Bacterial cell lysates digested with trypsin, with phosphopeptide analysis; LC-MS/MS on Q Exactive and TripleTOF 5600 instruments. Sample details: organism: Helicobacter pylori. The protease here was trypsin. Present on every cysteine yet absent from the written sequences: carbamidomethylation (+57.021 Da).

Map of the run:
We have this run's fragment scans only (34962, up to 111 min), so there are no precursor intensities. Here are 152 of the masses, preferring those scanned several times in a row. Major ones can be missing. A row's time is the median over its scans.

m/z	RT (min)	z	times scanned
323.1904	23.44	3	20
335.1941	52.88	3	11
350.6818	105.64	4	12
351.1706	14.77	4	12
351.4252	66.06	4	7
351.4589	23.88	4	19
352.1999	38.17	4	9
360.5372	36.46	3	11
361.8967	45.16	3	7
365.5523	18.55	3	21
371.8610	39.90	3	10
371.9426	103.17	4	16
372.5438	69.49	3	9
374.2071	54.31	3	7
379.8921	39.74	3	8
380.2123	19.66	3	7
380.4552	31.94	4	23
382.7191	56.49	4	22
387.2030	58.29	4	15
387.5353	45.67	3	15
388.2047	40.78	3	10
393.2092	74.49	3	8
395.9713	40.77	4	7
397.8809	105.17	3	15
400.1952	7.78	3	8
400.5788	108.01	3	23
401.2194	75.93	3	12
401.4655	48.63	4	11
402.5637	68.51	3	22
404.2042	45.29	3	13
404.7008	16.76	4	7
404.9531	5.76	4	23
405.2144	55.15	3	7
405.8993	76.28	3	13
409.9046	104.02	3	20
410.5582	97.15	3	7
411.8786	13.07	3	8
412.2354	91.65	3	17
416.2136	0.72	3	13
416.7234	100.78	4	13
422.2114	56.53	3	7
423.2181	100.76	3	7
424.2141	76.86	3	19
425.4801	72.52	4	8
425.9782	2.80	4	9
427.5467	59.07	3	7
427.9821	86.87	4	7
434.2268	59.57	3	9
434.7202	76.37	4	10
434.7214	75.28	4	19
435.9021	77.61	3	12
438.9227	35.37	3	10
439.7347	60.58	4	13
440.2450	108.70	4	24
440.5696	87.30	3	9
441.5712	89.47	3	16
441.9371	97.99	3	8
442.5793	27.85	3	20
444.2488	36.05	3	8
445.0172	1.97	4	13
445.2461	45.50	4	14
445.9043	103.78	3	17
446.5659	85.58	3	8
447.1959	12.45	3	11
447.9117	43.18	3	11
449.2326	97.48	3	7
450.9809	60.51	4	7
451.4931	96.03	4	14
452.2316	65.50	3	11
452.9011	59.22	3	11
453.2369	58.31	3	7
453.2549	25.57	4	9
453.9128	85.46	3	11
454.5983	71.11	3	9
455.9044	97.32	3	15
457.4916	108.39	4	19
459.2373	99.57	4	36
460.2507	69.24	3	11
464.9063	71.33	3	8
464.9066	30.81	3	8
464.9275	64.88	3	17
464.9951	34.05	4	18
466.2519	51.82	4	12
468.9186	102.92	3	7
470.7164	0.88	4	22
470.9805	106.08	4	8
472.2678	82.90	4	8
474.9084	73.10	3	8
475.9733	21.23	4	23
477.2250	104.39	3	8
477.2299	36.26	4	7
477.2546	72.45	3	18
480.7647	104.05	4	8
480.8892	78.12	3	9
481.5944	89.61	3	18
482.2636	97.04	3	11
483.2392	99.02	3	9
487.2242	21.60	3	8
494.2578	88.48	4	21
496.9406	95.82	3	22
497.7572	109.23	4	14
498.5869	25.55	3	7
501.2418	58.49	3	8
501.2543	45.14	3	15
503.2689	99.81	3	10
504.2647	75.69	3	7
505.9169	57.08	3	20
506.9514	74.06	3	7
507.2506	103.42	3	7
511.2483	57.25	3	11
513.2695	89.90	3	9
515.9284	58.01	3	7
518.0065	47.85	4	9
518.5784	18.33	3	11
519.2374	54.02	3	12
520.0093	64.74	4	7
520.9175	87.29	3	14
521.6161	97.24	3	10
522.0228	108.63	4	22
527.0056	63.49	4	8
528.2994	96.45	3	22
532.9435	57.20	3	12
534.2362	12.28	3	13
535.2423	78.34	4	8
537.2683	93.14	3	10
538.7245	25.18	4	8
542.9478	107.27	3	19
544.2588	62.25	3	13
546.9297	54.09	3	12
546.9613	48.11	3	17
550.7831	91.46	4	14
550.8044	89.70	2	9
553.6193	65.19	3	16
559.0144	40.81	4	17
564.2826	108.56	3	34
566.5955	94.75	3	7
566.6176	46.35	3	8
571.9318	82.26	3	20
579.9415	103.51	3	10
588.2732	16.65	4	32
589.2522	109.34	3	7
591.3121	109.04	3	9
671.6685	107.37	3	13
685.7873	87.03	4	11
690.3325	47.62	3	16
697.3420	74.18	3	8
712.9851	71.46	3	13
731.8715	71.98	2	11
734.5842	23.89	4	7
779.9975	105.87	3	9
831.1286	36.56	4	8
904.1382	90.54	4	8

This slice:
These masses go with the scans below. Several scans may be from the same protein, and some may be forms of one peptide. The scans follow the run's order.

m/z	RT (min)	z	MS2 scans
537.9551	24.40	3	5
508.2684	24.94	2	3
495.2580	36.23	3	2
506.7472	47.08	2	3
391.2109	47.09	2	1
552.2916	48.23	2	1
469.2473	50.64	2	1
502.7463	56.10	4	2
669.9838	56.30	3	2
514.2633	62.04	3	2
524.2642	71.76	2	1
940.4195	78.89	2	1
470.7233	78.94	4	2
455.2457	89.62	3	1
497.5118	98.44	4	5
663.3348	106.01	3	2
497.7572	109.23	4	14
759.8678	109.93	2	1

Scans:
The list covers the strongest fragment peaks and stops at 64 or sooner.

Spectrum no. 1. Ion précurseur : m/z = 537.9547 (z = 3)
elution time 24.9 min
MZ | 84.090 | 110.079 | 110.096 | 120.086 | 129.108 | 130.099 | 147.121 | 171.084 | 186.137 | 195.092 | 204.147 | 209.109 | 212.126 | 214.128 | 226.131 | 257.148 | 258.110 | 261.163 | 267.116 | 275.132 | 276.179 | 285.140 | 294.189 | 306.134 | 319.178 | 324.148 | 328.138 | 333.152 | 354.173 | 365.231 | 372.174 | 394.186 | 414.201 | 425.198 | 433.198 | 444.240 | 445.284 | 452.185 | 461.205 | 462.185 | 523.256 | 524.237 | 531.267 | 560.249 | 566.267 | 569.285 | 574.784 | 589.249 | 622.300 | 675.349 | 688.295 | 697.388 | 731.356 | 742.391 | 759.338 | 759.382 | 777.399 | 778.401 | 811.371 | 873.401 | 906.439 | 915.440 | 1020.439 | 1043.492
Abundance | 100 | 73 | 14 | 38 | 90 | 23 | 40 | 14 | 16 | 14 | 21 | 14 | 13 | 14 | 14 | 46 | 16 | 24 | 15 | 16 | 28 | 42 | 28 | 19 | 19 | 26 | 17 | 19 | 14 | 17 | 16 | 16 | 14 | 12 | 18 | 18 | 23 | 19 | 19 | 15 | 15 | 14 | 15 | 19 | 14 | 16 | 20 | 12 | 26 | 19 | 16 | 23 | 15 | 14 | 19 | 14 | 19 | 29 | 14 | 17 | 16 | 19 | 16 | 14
Assignment: unidentified

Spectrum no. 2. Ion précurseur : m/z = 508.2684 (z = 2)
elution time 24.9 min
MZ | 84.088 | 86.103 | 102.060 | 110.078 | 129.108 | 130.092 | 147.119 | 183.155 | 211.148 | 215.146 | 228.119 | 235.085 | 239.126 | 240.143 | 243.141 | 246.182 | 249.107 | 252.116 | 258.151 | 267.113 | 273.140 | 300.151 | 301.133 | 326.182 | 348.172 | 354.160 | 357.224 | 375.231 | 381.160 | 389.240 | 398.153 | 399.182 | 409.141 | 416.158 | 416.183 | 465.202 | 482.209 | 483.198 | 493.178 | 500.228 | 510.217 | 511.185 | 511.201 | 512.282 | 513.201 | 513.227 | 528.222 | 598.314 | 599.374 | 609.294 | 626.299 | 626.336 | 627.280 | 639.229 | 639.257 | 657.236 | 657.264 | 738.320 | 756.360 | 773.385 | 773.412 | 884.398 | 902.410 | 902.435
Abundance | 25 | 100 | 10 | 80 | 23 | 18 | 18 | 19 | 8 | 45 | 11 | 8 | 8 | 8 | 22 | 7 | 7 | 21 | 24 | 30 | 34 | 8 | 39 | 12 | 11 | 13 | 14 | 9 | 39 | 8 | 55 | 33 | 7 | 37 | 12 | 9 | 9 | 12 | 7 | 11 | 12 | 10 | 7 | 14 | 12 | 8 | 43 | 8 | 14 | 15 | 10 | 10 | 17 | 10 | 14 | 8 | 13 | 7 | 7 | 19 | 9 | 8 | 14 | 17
Assignment: IEFNHEVK
Estimated confidence: 90%
Source protein: HugZ family heme oxygenase (HG562_01845, A0AAE7TS34)
Ion assignments:
- 246.18: y2
- 375.23: y3
- 512.28: y4
- 609.29: y5-17
- 626.34: y5
- 756.36: y6-17
- 773.39: y6
- 902.44: y7

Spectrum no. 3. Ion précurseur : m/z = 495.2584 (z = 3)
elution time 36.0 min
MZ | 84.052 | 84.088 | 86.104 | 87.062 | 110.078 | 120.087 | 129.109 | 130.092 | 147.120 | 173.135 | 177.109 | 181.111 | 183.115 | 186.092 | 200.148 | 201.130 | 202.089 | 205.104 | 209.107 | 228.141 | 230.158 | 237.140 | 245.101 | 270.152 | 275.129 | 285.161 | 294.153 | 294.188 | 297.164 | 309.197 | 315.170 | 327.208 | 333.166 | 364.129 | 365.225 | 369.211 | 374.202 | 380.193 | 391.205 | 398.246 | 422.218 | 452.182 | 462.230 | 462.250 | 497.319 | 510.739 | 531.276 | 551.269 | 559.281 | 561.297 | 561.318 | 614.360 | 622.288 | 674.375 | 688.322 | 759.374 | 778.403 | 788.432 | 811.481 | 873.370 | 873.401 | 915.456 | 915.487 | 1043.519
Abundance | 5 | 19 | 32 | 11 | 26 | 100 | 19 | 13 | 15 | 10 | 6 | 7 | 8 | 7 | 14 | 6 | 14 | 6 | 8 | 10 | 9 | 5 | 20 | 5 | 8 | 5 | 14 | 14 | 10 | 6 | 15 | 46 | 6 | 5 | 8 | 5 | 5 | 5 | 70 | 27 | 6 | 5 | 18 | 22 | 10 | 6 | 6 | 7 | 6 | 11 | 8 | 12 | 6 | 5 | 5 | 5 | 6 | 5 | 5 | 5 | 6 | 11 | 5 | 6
Assignment: FGQVHHAENVAFK
Estimated confidence: 90%
Source protein: HugZ family heme oxygenase (HG562_01845, A0AAE7TS34)
Ion assignments:
- 183.12: y3^2
- 294.19: y2
- 365.23: y3
- 380.19: b7-18^2
- 510.74: b9^2
- 551.27: b5-18
- 561.30: y5-17
- 688.32: b6-18
- 759.37: b7-18
- 778.40: y7
- 915.46: y8

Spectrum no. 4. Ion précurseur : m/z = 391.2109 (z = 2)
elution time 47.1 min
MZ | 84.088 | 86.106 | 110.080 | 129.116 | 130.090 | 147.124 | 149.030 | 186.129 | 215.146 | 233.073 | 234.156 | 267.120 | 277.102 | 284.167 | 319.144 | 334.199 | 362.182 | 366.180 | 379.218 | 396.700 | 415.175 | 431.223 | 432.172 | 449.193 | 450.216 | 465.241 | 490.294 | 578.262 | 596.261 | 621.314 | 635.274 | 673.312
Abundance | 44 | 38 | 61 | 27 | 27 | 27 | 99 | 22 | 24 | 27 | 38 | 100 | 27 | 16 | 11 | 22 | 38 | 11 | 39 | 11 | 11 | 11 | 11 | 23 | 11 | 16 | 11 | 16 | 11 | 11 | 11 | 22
Assignment: unidentified

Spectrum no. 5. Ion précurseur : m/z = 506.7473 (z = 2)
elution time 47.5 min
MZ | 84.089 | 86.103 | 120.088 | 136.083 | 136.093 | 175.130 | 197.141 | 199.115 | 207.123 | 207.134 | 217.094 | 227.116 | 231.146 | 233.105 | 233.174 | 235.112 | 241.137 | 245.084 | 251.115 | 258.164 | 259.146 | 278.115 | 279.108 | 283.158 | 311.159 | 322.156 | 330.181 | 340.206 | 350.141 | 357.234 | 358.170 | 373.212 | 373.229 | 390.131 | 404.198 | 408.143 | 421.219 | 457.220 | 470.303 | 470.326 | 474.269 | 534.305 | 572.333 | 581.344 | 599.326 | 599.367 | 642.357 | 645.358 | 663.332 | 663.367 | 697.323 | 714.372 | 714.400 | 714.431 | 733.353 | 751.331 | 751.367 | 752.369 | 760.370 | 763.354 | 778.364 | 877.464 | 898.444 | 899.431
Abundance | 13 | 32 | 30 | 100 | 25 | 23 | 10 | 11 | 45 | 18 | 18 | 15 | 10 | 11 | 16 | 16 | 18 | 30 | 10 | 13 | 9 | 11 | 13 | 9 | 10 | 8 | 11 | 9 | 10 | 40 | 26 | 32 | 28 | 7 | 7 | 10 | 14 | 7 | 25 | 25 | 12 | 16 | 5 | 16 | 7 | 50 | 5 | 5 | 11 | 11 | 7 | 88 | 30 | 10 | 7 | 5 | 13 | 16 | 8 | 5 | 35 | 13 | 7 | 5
Assignment: AYDEIVM(ox)R
Estimated confidence: 90%
Source protein: Thiaminase II (tenA, A0AAE7P8M3)
Ion assignments:
- 217.09: b2-18
- 235.11: b2
- 259.15: y4-17^2
- 322.16: y2
- 350.14: b3
- 404.20: y3-17
- 421.22: y3
- 534.31: y4
- 760.37: y6-18
- 778.36: y6

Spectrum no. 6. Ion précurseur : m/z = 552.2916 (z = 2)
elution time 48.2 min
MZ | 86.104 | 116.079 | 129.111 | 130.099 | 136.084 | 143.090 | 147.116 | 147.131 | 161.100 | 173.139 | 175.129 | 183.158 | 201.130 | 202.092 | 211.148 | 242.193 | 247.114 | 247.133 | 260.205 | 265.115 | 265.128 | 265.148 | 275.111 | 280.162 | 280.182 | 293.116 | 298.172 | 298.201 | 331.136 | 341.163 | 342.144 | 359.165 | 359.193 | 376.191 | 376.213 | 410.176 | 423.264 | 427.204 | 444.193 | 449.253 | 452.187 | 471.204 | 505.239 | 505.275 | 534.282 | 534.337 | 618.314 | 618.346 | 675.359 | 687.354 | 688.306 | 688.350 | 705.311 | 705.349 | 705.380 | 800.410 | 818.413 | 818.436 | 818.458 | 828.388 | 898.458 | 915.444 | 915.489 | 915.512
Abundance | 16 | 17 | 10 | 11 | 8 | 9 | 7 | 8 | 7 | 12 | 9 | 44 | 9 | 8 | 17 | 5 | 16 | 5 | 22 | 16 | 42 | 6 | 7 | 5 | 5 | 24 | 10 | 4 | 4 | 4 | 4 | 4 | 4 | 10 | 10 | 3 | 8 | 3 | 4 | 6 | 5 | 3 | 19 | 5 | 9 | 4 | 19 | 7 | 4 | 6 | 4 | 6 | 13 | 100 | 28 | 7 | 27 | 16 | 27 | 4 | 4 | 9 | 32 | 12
Assignment: STPLSIENSR
Estimated confidence: 99%
Source protein: Competence protein (BB468_07535, A0AB36S1W2)
Ion assignments:
- 359.17: y3-17
- 376.19: y3
- 505.24: y4
- 618.31: y5
- 687.35: y6-18
- 705.35: y6
- 800.41: y7-18
- 818.44: y7
- 898.46: y8-17
- 915.49: y8

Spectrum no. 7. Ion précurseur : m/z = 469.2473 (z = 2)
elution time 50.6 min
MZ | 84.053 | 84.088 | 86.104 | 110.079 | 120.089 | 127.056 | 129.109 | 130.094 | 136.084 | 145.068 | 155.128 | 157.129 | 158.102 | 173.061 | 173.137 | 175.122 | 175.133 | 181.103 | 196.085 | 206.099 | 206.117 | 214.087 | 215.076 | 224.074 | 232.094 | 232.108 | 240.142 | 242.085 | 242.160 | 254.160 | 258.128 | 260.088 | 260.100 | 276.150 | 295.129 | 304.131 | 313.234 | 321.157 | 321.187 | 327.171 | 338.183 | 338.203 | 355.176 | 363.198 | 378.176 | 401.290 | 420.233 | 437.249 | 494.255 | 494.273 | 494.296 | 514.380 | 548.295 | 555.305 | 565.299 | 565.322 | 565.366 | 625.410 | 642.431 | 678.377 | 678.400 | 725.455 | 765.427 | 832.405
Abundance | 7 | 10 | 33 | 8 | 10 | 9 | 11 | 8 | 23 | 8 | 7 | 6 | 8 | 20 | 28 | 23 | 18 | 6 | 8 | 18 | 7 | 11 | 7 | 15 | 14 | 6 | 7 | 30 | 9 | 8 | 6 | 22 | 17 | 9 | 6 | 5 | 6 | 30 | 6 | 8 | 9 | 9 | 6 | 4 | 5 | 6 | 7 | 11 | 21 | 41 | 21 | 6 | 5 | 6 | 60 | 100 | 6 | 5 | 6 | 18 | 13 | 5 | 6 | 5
Assignment: DGSIAGVYR
Estimated confidence: 99%
Source protein: Carbon-nitrogen hydrolase (HPKE_09240, A0A7G1HN49)
Ion assignments:
- 175.12: y1
- 232.09: a3
- 260.09: b3
- 321.16: y2-17
- 338.18: y2
- 437.25: y3
- 494.27: y4
- 565.30: y5
- 678.40: y6
- 765.43: y7

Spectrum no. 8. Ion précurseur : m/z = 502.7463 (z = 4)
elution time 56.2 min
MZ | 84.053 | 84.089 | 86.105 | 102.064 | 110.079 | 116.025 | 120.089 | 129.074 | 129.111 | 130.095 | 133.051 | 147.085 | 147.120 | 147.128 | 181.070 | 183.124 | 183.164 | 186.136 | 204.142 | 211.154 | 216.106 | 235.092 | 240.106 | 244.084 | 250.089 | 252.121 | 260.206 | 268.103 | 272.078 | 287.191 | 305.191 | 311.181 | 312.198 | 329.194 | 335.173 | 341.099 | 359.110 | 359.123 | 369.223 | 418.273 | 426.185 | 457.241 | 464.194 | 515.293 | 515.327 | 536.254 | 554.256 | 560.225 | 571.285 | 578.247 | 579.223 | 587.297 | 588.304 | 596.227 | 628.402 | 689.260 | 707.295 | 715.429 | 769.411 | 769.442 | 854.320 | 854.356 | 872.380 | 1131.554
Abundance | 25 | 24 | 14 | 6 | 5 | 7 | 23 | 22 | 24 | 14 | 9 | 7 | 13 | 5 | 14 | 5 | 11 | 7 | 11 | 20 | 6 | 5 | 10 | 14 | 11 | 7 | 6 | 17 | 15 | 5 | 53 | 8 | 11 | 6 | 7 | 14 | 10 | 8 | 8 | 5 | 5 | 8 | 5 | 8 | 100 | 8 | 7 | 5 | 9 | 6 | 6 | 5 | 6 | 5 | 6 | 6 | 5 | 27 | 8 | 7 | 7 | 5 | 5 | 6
Assignment: KAEQNCQENHSQFFIK
Estimated confidence: 60%
Source protein: DUF874 family protein (DD751_00975, A0A496HA05), if the peptide is right
Ion assignments:
- 457.24: b4
- 554.26: b5-17
- 571.29: b5
- 769.41: y6
- 1131.55: y9-18

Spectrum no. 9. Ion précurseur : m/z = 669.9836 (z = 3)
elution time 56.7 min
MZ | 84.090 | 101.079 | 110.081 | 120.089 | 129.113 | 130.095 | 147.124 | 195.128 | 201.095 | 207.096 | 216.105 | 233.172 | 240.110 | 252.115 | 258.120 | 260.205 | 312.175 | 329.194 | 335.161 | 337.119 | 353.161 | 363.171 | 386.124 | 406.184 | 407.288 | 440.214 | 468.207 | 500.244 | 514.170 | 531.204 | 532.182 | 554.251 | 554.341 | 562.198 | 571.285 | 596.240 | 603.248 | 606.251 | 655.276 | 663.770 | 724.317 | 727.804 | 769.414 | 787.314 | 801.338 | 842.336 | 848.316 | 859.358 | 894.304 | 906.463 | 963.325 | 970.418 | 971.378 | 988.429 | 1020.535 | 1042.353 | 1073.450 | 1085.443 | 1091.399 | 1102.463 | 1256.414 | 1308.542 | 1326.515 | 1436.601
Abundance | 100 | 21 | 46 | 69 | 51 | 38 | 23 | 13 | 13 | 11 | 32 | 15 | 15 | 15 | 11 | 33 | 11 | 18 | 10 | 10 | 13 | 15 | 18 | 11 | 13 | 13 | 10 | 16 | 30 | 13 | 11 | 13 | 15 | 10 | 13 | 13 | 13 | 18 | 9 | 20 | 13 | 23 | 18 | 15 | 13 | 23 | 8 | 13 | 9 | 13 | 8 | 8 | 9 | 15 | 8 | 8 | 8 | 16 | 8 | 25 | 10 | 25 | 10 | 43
Assignment: KAEQNCQENHSQFFIK
Estimated confidence: 99%
Source protein: DUF874 family protein (DD751_00975, A0A496HA05)
Ion assignments:
- 440.21: b4-17
- 532.18: int(EQNC)
- 554.25: b5-17
- 554.34: y4
- 571.29: b5
- 655.28: b11-17^2
- 663.77: b11^2
- 727.80: b12^2
- 769.41: y6
- 801.34: b13^2
- 842.34: b7-17
- 859.36: b7
- 970.42: b8-18
- 971.38: b8-17
- 988.43: b8
- 1020.54: y8
- 1085.44: b9-17
- 1102.46: b9
- 1308.54: b11-18
- 1436.60: b12-18

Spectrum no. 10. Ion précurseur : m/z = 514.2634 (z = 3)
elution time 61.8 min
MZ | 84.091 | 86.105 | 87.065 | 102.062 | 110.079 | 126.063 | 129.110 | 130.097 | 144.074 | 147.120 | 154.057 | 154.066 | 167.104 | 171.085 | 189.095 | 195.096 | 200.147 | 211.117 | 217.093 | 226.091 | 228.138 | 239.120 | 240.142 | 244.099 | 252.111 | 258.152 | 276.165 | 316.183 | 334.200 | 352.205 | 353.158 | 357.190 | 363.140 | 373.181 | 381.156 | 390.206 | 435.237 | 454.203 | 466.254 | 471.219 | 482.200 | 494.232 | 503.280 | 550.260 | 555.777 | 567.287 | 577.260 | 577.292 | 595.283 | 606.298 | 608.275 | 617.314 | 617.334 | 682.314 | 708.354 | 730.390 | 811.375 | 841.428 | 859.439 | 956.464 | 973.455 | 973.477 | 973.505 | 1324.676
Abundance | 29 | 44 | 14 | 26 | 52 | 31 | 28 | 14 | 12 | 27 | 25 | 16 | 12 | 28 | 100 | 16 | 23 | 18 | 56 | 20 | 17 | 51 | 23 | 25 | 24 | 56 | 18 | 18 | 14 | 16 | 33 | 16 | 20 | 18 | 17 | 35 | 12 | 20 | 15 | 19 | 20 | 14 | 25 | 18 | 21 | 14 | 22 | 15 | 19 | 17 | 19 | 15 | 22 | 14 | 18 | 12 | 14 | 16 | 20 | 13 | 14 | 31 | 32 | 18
Assignment: SEITHNELNLNEK
Estimated confidence: 99%
Source protein: Competence protein (BB468_07535, A0AB36S1W2)
Ion assignments:
- 357.19: y6-17^2
- 454.20: b8-17^2
- 503.28: y4
- 550.26: b5-18
- 555.78: y9^2
- 567.29: b10-18^2
- 606.30: y10^2
- 617.33: y5
- 682.31: b6
- 841.43: y7-18
- 859.44: y7
- 956.46: y8-17
- 973.51: y8
- 1324.68: y11

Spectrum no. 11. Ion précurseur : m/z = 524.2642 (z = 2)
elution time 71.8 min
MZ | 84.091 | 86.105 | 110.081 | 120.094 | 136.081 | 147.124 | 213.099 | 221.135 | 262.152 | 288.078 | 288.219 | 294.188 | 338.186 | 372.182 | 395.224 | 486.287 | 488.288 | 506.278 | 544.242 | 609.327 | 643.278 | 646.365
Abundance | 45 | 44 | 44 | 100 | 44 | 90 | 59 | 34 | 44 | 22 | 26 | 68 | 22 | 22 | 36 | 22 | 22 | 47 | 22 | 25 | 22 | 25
Assignment: unknown

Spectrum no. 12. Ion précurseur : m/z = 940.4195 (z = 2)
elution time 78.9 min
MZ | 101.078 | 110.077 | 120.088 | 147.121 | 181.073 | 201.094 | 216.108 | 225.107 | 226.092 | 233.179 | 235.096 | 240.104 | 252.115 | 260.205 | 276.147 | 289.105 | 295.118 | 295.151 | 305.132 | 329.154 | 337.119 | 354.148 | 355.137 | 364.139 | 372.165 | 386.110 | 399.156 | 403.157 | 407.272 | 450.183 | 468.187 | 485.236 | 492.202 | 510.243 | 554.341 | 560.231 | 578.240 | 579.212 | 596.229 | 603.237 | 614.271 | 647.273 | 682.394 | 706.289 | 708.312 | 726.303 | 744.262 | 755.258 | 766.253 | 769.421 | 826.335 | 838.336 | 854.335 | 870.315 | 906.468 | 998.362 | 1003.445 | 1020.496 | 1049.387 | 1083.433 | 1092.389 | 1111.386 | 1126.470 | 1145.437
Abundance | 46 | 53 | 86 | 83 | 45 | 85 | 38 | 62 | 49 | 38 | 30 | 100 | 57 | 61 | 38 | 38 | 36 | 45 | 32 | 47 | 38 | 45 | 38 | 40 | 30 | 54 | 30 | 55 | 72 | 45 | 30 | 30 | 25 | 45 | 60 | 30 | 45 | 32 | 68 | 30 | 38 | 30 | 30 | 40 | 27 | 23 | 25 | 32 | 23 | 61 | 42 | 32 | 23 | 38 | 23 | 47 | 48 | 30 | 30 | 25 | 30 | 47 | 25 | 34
Assignment: AEQNCQENHSQFFIK
Estimated confidence: 90%
Source protein: DUF874 family protein (DD751_00975, A0A496HA05)
Ion assignments:
- 407.27: y3
- 554.34: y4
- 682.39: y5
- 769.42: y6
- 906.47: y7

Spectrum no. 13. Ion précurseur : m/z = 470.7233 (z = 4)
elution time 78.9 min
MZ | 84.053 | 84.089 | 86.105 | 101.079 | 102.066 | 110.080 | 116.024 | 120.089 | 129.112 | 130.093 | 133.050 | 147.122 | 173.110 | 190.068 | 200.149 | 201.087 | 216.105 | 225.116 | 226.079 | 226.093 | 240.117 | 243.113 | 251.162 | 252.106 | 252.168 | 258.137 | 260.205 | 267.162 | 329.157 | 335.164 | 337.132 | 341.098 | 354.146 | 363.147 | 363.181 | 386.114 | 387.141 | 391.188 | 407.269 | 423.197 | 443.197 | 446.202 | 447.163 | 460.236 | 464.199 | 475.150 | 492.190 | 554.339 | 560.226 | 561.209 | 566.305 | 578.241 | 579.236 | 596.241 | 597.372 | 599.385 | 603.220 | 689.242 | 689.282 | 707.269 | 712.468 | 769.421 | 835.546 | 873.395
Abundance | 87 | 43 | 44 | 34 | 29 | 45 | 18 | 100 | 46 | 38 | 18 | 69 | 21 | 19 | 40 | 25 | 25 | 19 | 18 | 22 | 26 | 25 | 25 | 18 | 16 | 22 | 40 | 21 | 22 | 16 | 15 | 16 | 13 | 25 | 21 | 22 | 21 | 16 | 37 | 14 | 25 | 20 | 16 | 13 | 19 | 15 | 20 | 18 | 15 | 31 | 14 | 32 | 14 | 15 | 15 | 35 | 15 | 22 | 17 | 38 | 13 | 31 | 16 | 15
The same neutral mass as scan 12, in a different charge state and at about the same time. The peaks in common include scan 12's y3, y4 and y6.
Assignment: AEQNCQENHSQFFIK
Estimated confidence: 90%
Source protein: DUF874 family protein (DD751_00975, A0A496HA05)
Ion assignments:
- 201.09: b2
- 407.27: y3
- 443.20: b4
- 554.34: y4
- 603.22: b5
- 769.42: y6

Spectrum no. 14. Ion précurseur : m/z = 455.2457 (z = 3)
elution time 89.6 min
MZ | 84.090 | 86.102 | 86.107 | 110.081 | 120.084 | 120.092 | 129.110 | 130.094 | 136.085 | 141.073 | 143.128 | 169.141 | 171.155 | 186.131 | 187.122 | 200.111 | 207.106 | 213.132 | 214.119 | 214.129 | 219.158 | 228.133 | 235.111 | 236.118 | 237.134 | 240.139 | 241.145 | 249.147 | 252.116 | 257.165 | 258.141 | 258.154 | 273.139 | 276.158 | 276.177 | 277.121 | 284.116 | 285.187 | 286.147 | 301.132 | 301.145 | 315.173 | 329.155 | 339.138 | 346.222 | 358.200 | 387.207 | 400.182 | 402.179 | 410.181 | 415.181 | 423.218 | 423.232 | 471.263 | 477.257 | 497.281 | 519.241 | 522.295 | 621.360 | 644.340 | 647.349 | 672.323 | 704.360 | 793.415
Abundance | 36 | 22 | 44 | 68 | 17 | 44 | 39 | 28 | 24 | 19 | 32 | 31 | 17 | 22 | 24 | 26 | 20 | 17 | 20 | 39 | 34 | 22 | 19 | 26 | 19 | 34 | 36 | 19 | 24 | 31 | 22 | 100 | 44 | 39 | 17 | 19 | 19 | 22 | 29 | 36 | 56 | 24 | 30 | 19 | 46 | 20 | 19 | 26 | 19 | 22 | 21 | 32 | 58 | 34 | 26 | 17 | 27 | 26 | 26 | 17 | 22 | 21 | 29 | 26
Assignment: GLYHNSAVVFEK
Estimated confidence: 90%
Source protein: Carbon-nitrogen hydrolase (HPKE_09240, A0A7G1HN49)
Ion assignments:
- 236.12: b4^2
- 258.14: y2-18
- 276.16: y2
- 423.22: y3
- 522.30: y4
- 621.36: y5
- 672.32: b6

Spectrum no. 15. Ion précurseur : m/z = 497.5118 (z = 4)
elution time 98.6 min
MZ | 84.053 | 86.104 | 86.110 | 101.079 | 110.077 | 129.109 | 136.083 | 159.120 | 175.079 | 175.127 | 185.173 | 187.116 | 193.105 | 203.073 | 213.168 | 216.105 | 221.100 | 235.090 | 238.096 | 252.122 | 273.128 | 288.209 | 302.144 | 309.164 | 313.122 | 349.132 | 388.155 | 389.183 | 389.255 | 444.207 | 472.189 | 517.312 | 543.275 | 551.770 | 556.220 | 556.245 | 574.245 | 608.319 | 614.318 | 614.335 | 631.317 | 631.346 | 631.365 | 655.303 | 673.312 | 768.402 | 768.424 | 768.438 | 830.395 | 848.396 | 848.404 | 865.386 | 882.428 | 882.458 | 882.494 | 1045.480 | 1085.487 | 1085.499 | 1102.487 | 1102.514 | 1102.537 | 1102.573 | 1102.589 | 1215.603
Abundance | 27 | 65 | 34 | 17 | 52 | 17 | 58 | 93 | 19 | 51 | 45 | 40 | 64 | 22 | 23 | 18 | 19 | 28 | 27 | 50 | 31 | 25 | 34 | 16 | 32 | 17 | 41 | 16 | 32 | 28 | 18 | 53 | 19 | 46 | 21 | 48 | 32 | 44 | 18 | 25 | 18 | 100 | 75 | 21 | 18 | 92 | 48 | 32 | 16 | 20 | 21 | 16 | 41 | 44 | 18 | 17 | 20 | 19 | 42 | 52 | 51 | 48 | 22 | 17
Assignment: SVDSQGVVIGYNHNQTLR
Estimated confidence: 99%
Source protein: a variant or close relative of HugZ family heme oxygenase (HG562_01845, A0AAE7TS34)
Ion assignments:
- 288.21: y2
- 389.26: y3
- 472.19: int(GYNH)
- 517.31: y4
- 551.77: y9^2
- 556.25: b6-18
- 574.25: b6
- 608.32: y10^2
- 614.32: y5-17
- 631.35: y5
- 655.30: b7-18
- 673.31: b7
- 768.40: y6
- 882.46: y7
- 1085.50: y9-17
- 1102.54: y9
- 1215.60: y10

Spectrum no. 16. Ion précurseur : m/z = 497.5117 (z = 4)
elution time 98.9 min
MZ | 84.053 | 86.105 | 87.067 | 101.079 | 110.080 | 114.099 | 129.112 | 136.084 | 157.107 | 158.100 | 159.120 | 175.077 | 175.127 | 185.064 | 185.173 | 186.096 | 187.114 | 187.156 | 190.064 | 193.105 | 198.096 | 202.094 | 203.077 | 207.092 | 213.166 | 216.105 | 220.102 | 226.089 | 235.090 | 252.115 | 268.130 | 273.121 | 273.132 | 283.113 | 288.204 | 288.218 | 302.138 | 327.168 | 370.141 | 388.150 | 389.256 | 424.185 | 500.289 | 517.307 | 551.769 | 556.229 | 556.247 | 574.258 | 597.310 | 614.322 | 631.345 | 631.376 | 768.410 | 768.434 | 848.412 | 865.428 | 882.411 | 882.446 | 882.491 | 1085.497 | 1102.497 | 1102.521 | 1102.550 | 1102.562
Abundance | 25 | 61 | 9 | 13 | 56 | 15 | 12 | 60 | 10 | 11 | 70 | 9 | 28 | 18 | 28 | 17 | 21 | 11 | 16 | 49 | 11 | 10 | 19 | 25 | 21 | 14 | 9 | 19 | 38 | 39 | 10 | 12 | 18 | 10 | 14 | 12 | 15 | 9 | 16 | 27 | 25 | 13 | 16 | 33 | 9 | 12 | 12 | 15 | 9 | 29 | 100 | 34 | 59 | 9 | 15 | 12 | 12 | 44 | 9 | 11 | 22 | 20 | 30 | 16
The same precursor as scan 15 and at about the same time. Shared peaks include scan 15's y2, y3, y4, y5, y6, y7, y9 and y9^2.
Assignment: SVDSQGVVIGYNHNQTLR
Estimated confidence: 99%
Source protein: a variant or close relative of HugZ family heme oxygenase (HG562_01845, A0AAE7TS34)
Ion assignments:
- 157.11: y1-18
- 273.12: int(SQG)
- 288.20: y2
- 302.14: b3
- 388.15: int(DSQG)
- 389.26: y3
- 500.29: y4-17
- 517.31: y4
- 551.77: y9^2
- 556.23: b6-18
- 574.26: b6
- 614.32: y5-17
- 631.35: y5
- 768.41: y6
- 865.43: y7-17
- 882.45: y7
- 1085.50: y9-17
- 1102.55: y9

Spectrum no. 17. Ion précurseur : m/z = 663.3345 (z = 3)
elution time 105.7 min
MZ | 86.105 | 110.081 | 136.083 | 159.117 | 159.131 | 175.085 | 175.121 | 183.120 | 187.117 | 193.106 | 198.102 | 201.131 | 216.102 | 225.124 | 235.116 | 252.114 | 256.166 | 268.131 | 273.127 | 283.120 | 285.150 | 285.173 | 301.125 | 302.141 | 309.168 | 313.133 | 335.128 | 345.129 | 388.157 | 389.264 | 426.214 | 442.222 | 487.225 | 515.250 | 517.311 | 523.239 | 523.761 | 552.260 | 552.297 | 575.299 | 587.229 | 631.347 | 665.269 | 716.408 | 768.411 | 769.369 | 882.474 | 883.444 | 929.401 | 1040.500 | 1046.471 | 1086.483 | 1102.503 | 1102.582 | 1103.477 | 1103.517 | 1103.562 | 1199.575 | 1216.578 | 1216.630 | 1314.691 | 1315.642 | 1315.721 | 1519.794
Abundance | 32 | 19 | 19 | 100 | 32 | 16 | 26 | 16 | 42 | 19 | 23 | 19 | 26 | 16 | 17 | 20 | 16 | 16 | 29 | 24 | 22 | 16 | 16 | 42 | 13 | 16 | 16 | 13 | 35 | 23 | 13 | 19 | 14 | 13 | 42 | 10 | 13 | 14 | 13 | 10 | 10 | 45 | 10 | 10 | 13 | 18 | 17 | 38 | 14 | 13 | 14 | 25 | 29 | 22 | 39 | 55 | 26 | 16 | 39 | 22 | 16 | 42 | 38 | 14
Against scan 15, this peptide measures about 0.96 Da heavier. The peaks in common include that scan's y4, y5 and y6. Moved by the same mass, divided by the ion's charge: scan 15's y9 to 1103.52, y9^2 to 552.26.
Assignment: SVDSQGVVIGYN(deam)HNQTLR
Estimated confidence: 90%
Source protein: a variant or close relative of HugZ family heme oxygenase (HG562_01845, A0AAE7TS34)
Ion assignments:
- 175.12: y1
- 256.17: int(GVV)
- 442.22: y7^2
- 515.25: y8-17^2
- 517.31: y4
- 523.76: y8^2
- 552.26: y9^2
- 631.35: y5
- 768.41: y6
- 883.44: y7
- 1086.48: y9-17
- 1103.52: y9
- 1199.58: y10-17
- 1216.63: y10

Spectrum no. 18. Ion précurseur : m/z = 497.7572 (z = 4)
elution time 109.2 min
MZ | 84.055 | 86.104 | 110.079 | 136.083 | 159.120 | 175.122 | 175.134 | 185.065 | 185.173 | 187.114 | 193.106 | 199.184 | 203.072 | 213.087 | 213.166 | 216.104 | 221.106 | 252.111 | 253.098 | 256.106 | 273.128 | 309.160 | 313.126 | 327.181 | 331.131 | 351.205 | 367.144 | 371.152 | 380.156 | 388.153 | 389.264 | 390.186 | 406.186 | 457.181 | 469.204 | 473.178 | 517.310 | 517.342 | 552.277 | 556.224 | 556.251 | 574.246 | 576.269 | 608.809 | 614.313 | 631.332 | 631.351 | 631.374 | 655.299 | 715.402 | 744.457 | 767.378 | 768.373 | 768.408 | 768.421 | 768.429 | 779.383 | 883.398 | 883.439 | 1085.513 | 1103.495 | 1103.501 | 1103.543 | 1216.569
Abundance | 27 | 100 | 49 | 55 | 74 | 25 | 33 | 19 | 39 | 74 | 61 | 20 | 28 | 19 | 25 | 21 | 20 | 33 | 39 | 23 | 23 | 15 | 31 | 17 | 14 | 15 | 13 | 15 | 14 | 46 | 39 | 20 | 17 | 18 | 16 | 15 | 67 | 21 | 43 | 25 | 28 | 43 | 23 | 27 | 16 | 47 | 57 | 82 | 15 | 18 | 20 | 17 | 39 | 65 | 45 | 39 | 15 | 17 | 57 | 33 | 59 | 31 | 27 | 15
The same neutral mass as scan 17, at another charge, but 3 min later. The peaks in common include that scan's y1, y4, y5, y6 and y7.
Assignment: SVDSQGVVIGYN(deam)HNQTLR
Estimated confidence: 90%
Source protein: a variant or close relative of HugZ family heme oxygenase (HG562_01845, A0AAE7TS34)
Ion assignments:
- 175.12: y1
- 371.15: b4-18
- 473.18: int(GYN(deam)H)
- 517.31: y4
- 574.25: b6
- 608.81: y10^2
- 631.35: y5
- 655.30: b7-18
- 768.41: y6
- 883.44: y7
- 1085.51: y9-18
- 1103.54: y9

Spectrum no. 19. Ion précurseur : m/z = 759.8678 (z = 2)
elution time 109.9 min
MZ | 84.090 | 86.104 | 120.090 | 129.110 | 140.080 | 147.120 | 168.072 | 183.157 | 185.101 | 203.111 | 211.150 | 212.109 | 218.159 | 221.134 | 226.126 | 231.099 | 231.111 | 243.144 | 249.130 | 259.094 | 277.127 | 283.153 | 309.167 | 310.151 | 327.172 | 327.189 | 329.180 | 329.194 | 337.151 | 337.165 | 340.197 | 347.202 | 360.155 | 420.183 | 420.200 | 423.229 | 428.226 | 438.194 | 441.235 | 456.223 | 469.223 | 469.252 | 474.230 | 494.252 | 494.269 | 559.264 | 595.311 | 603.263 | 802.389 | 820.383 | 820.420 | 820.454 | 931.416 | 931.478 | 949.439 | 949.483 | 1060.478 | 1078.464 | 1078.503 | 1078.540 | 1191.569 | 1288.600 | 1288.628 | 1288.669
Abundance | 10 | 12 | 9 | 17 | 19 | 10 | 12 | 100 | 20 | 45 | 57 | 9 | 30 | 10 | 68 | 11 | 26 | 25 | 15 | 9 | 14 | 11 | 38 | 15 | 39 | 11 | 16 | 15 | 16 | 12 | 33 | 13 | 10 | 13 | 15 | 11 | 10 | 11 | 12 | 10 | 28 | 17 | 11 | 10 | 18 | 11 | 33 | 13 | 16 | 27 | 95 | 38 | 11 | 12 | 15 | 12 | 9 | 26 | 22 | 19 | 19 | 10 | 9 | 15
Assignment: TEPLEEPQTFEAK
Estimated confidence: 99%
Source protein: Competence protein (BB468_07535, A0AB36S1W2)
Ion assignments:
- 231.10: b2
- 329.18: y3-18
- 423.23: b4-18
- 441.24: b4
- 494.27: y4
- 595.31: y5
- 820.42: y7
- 1060.48: y9-18
- 1078.50: y9
- 1191.57: y10
- 1288.63: y11

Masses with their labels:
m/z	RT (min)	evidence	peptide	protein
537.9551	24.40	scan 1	unlabelled	-
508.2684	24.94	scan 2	IEFNHEVK	HugZ family heme oxygenase (A0AAE7TS34)
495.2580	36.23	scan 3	FGQVHHAENVAFK	HugZ family heme oxygenase (A0AAE7TS34)
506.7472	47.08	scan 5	AYDEIVM(ox)R	tenA
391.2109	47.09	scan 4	unlabelled	-
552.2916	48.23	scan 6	STPLSIENSR	Competence protein (A0AB36S1W2)
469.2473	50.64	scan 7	DGSIAGVYR	Carbon-nitrogen hydrolase (A0A7G1HN49)
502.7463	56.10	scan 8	KAEQNCQENHSQFFIK (uncertain)	DUF874 family protein (A0A496HA05), if the peptide is right
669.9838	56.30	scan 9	KAEQNCQENHSQFFIK	DUF874 family protein (A0A496HA05)
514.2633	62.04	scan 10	SEITHNELNLNEK	Competence protein (A0AB36S1W2)
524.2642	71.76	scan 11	unlabelled	-
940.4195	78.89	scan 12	AEQNCQENHSQFFIK	DUF874 family protein (A0A496HA05)
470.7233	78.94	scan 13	AEQNCQENHSQFFIK	DUF874 family protein (A0A496HA05)
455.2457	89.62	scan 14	GLYHNSAVVFEK	Carbon-nitrogen hydrolase (A0A7G1HN49)
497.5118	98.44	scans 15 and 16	SVDSQGVVIGYNHNQTLR	a variant or close relative of HugZ family heme oxygenase (A0AAE7TS34)
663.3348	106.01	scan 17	SVDSQGVVIGYN(deam)HNQTLR	a variant or close relative of HugZ family heme oxygenase (A0AAE7TS34)
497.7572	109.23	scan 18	SVDSQGVVIGYN(deam)HNQTLR	a variant or close relative of HugZ family heme oxygenase (A0AAE7TS34)
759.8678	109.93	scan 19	TEPLEEPQTFEAK	Competence protein (A0AB36S1W2)

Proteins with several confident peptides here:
- Scans 2, 3, 15, 16, 17 and 18: 3 peptides of HugZ family heme oxygenase (HG562_01845, A0AAE7TS34) or of its close relatives.
- Scans 6, 10 and 19: 3 peptides of Competence protein (BB468_07535, A0AB36S1W2). These scans cover residues 300-312, 394-406 and 457-466 of its 480 residues.
- Scans 7 and 14: 2 peptides of Carbon-nitrogen hydrolase (HPKE_09240, A0A7G1HN49). These scans cover residues 94-114 of its 293 residues.
- Scans 9, 12 and 13: 2 peptides of DUF874 family protein (DD751_00975, A0A496HA05). These scans cover residues 185-200 of its 367 residues. Scan 8 may belong here too.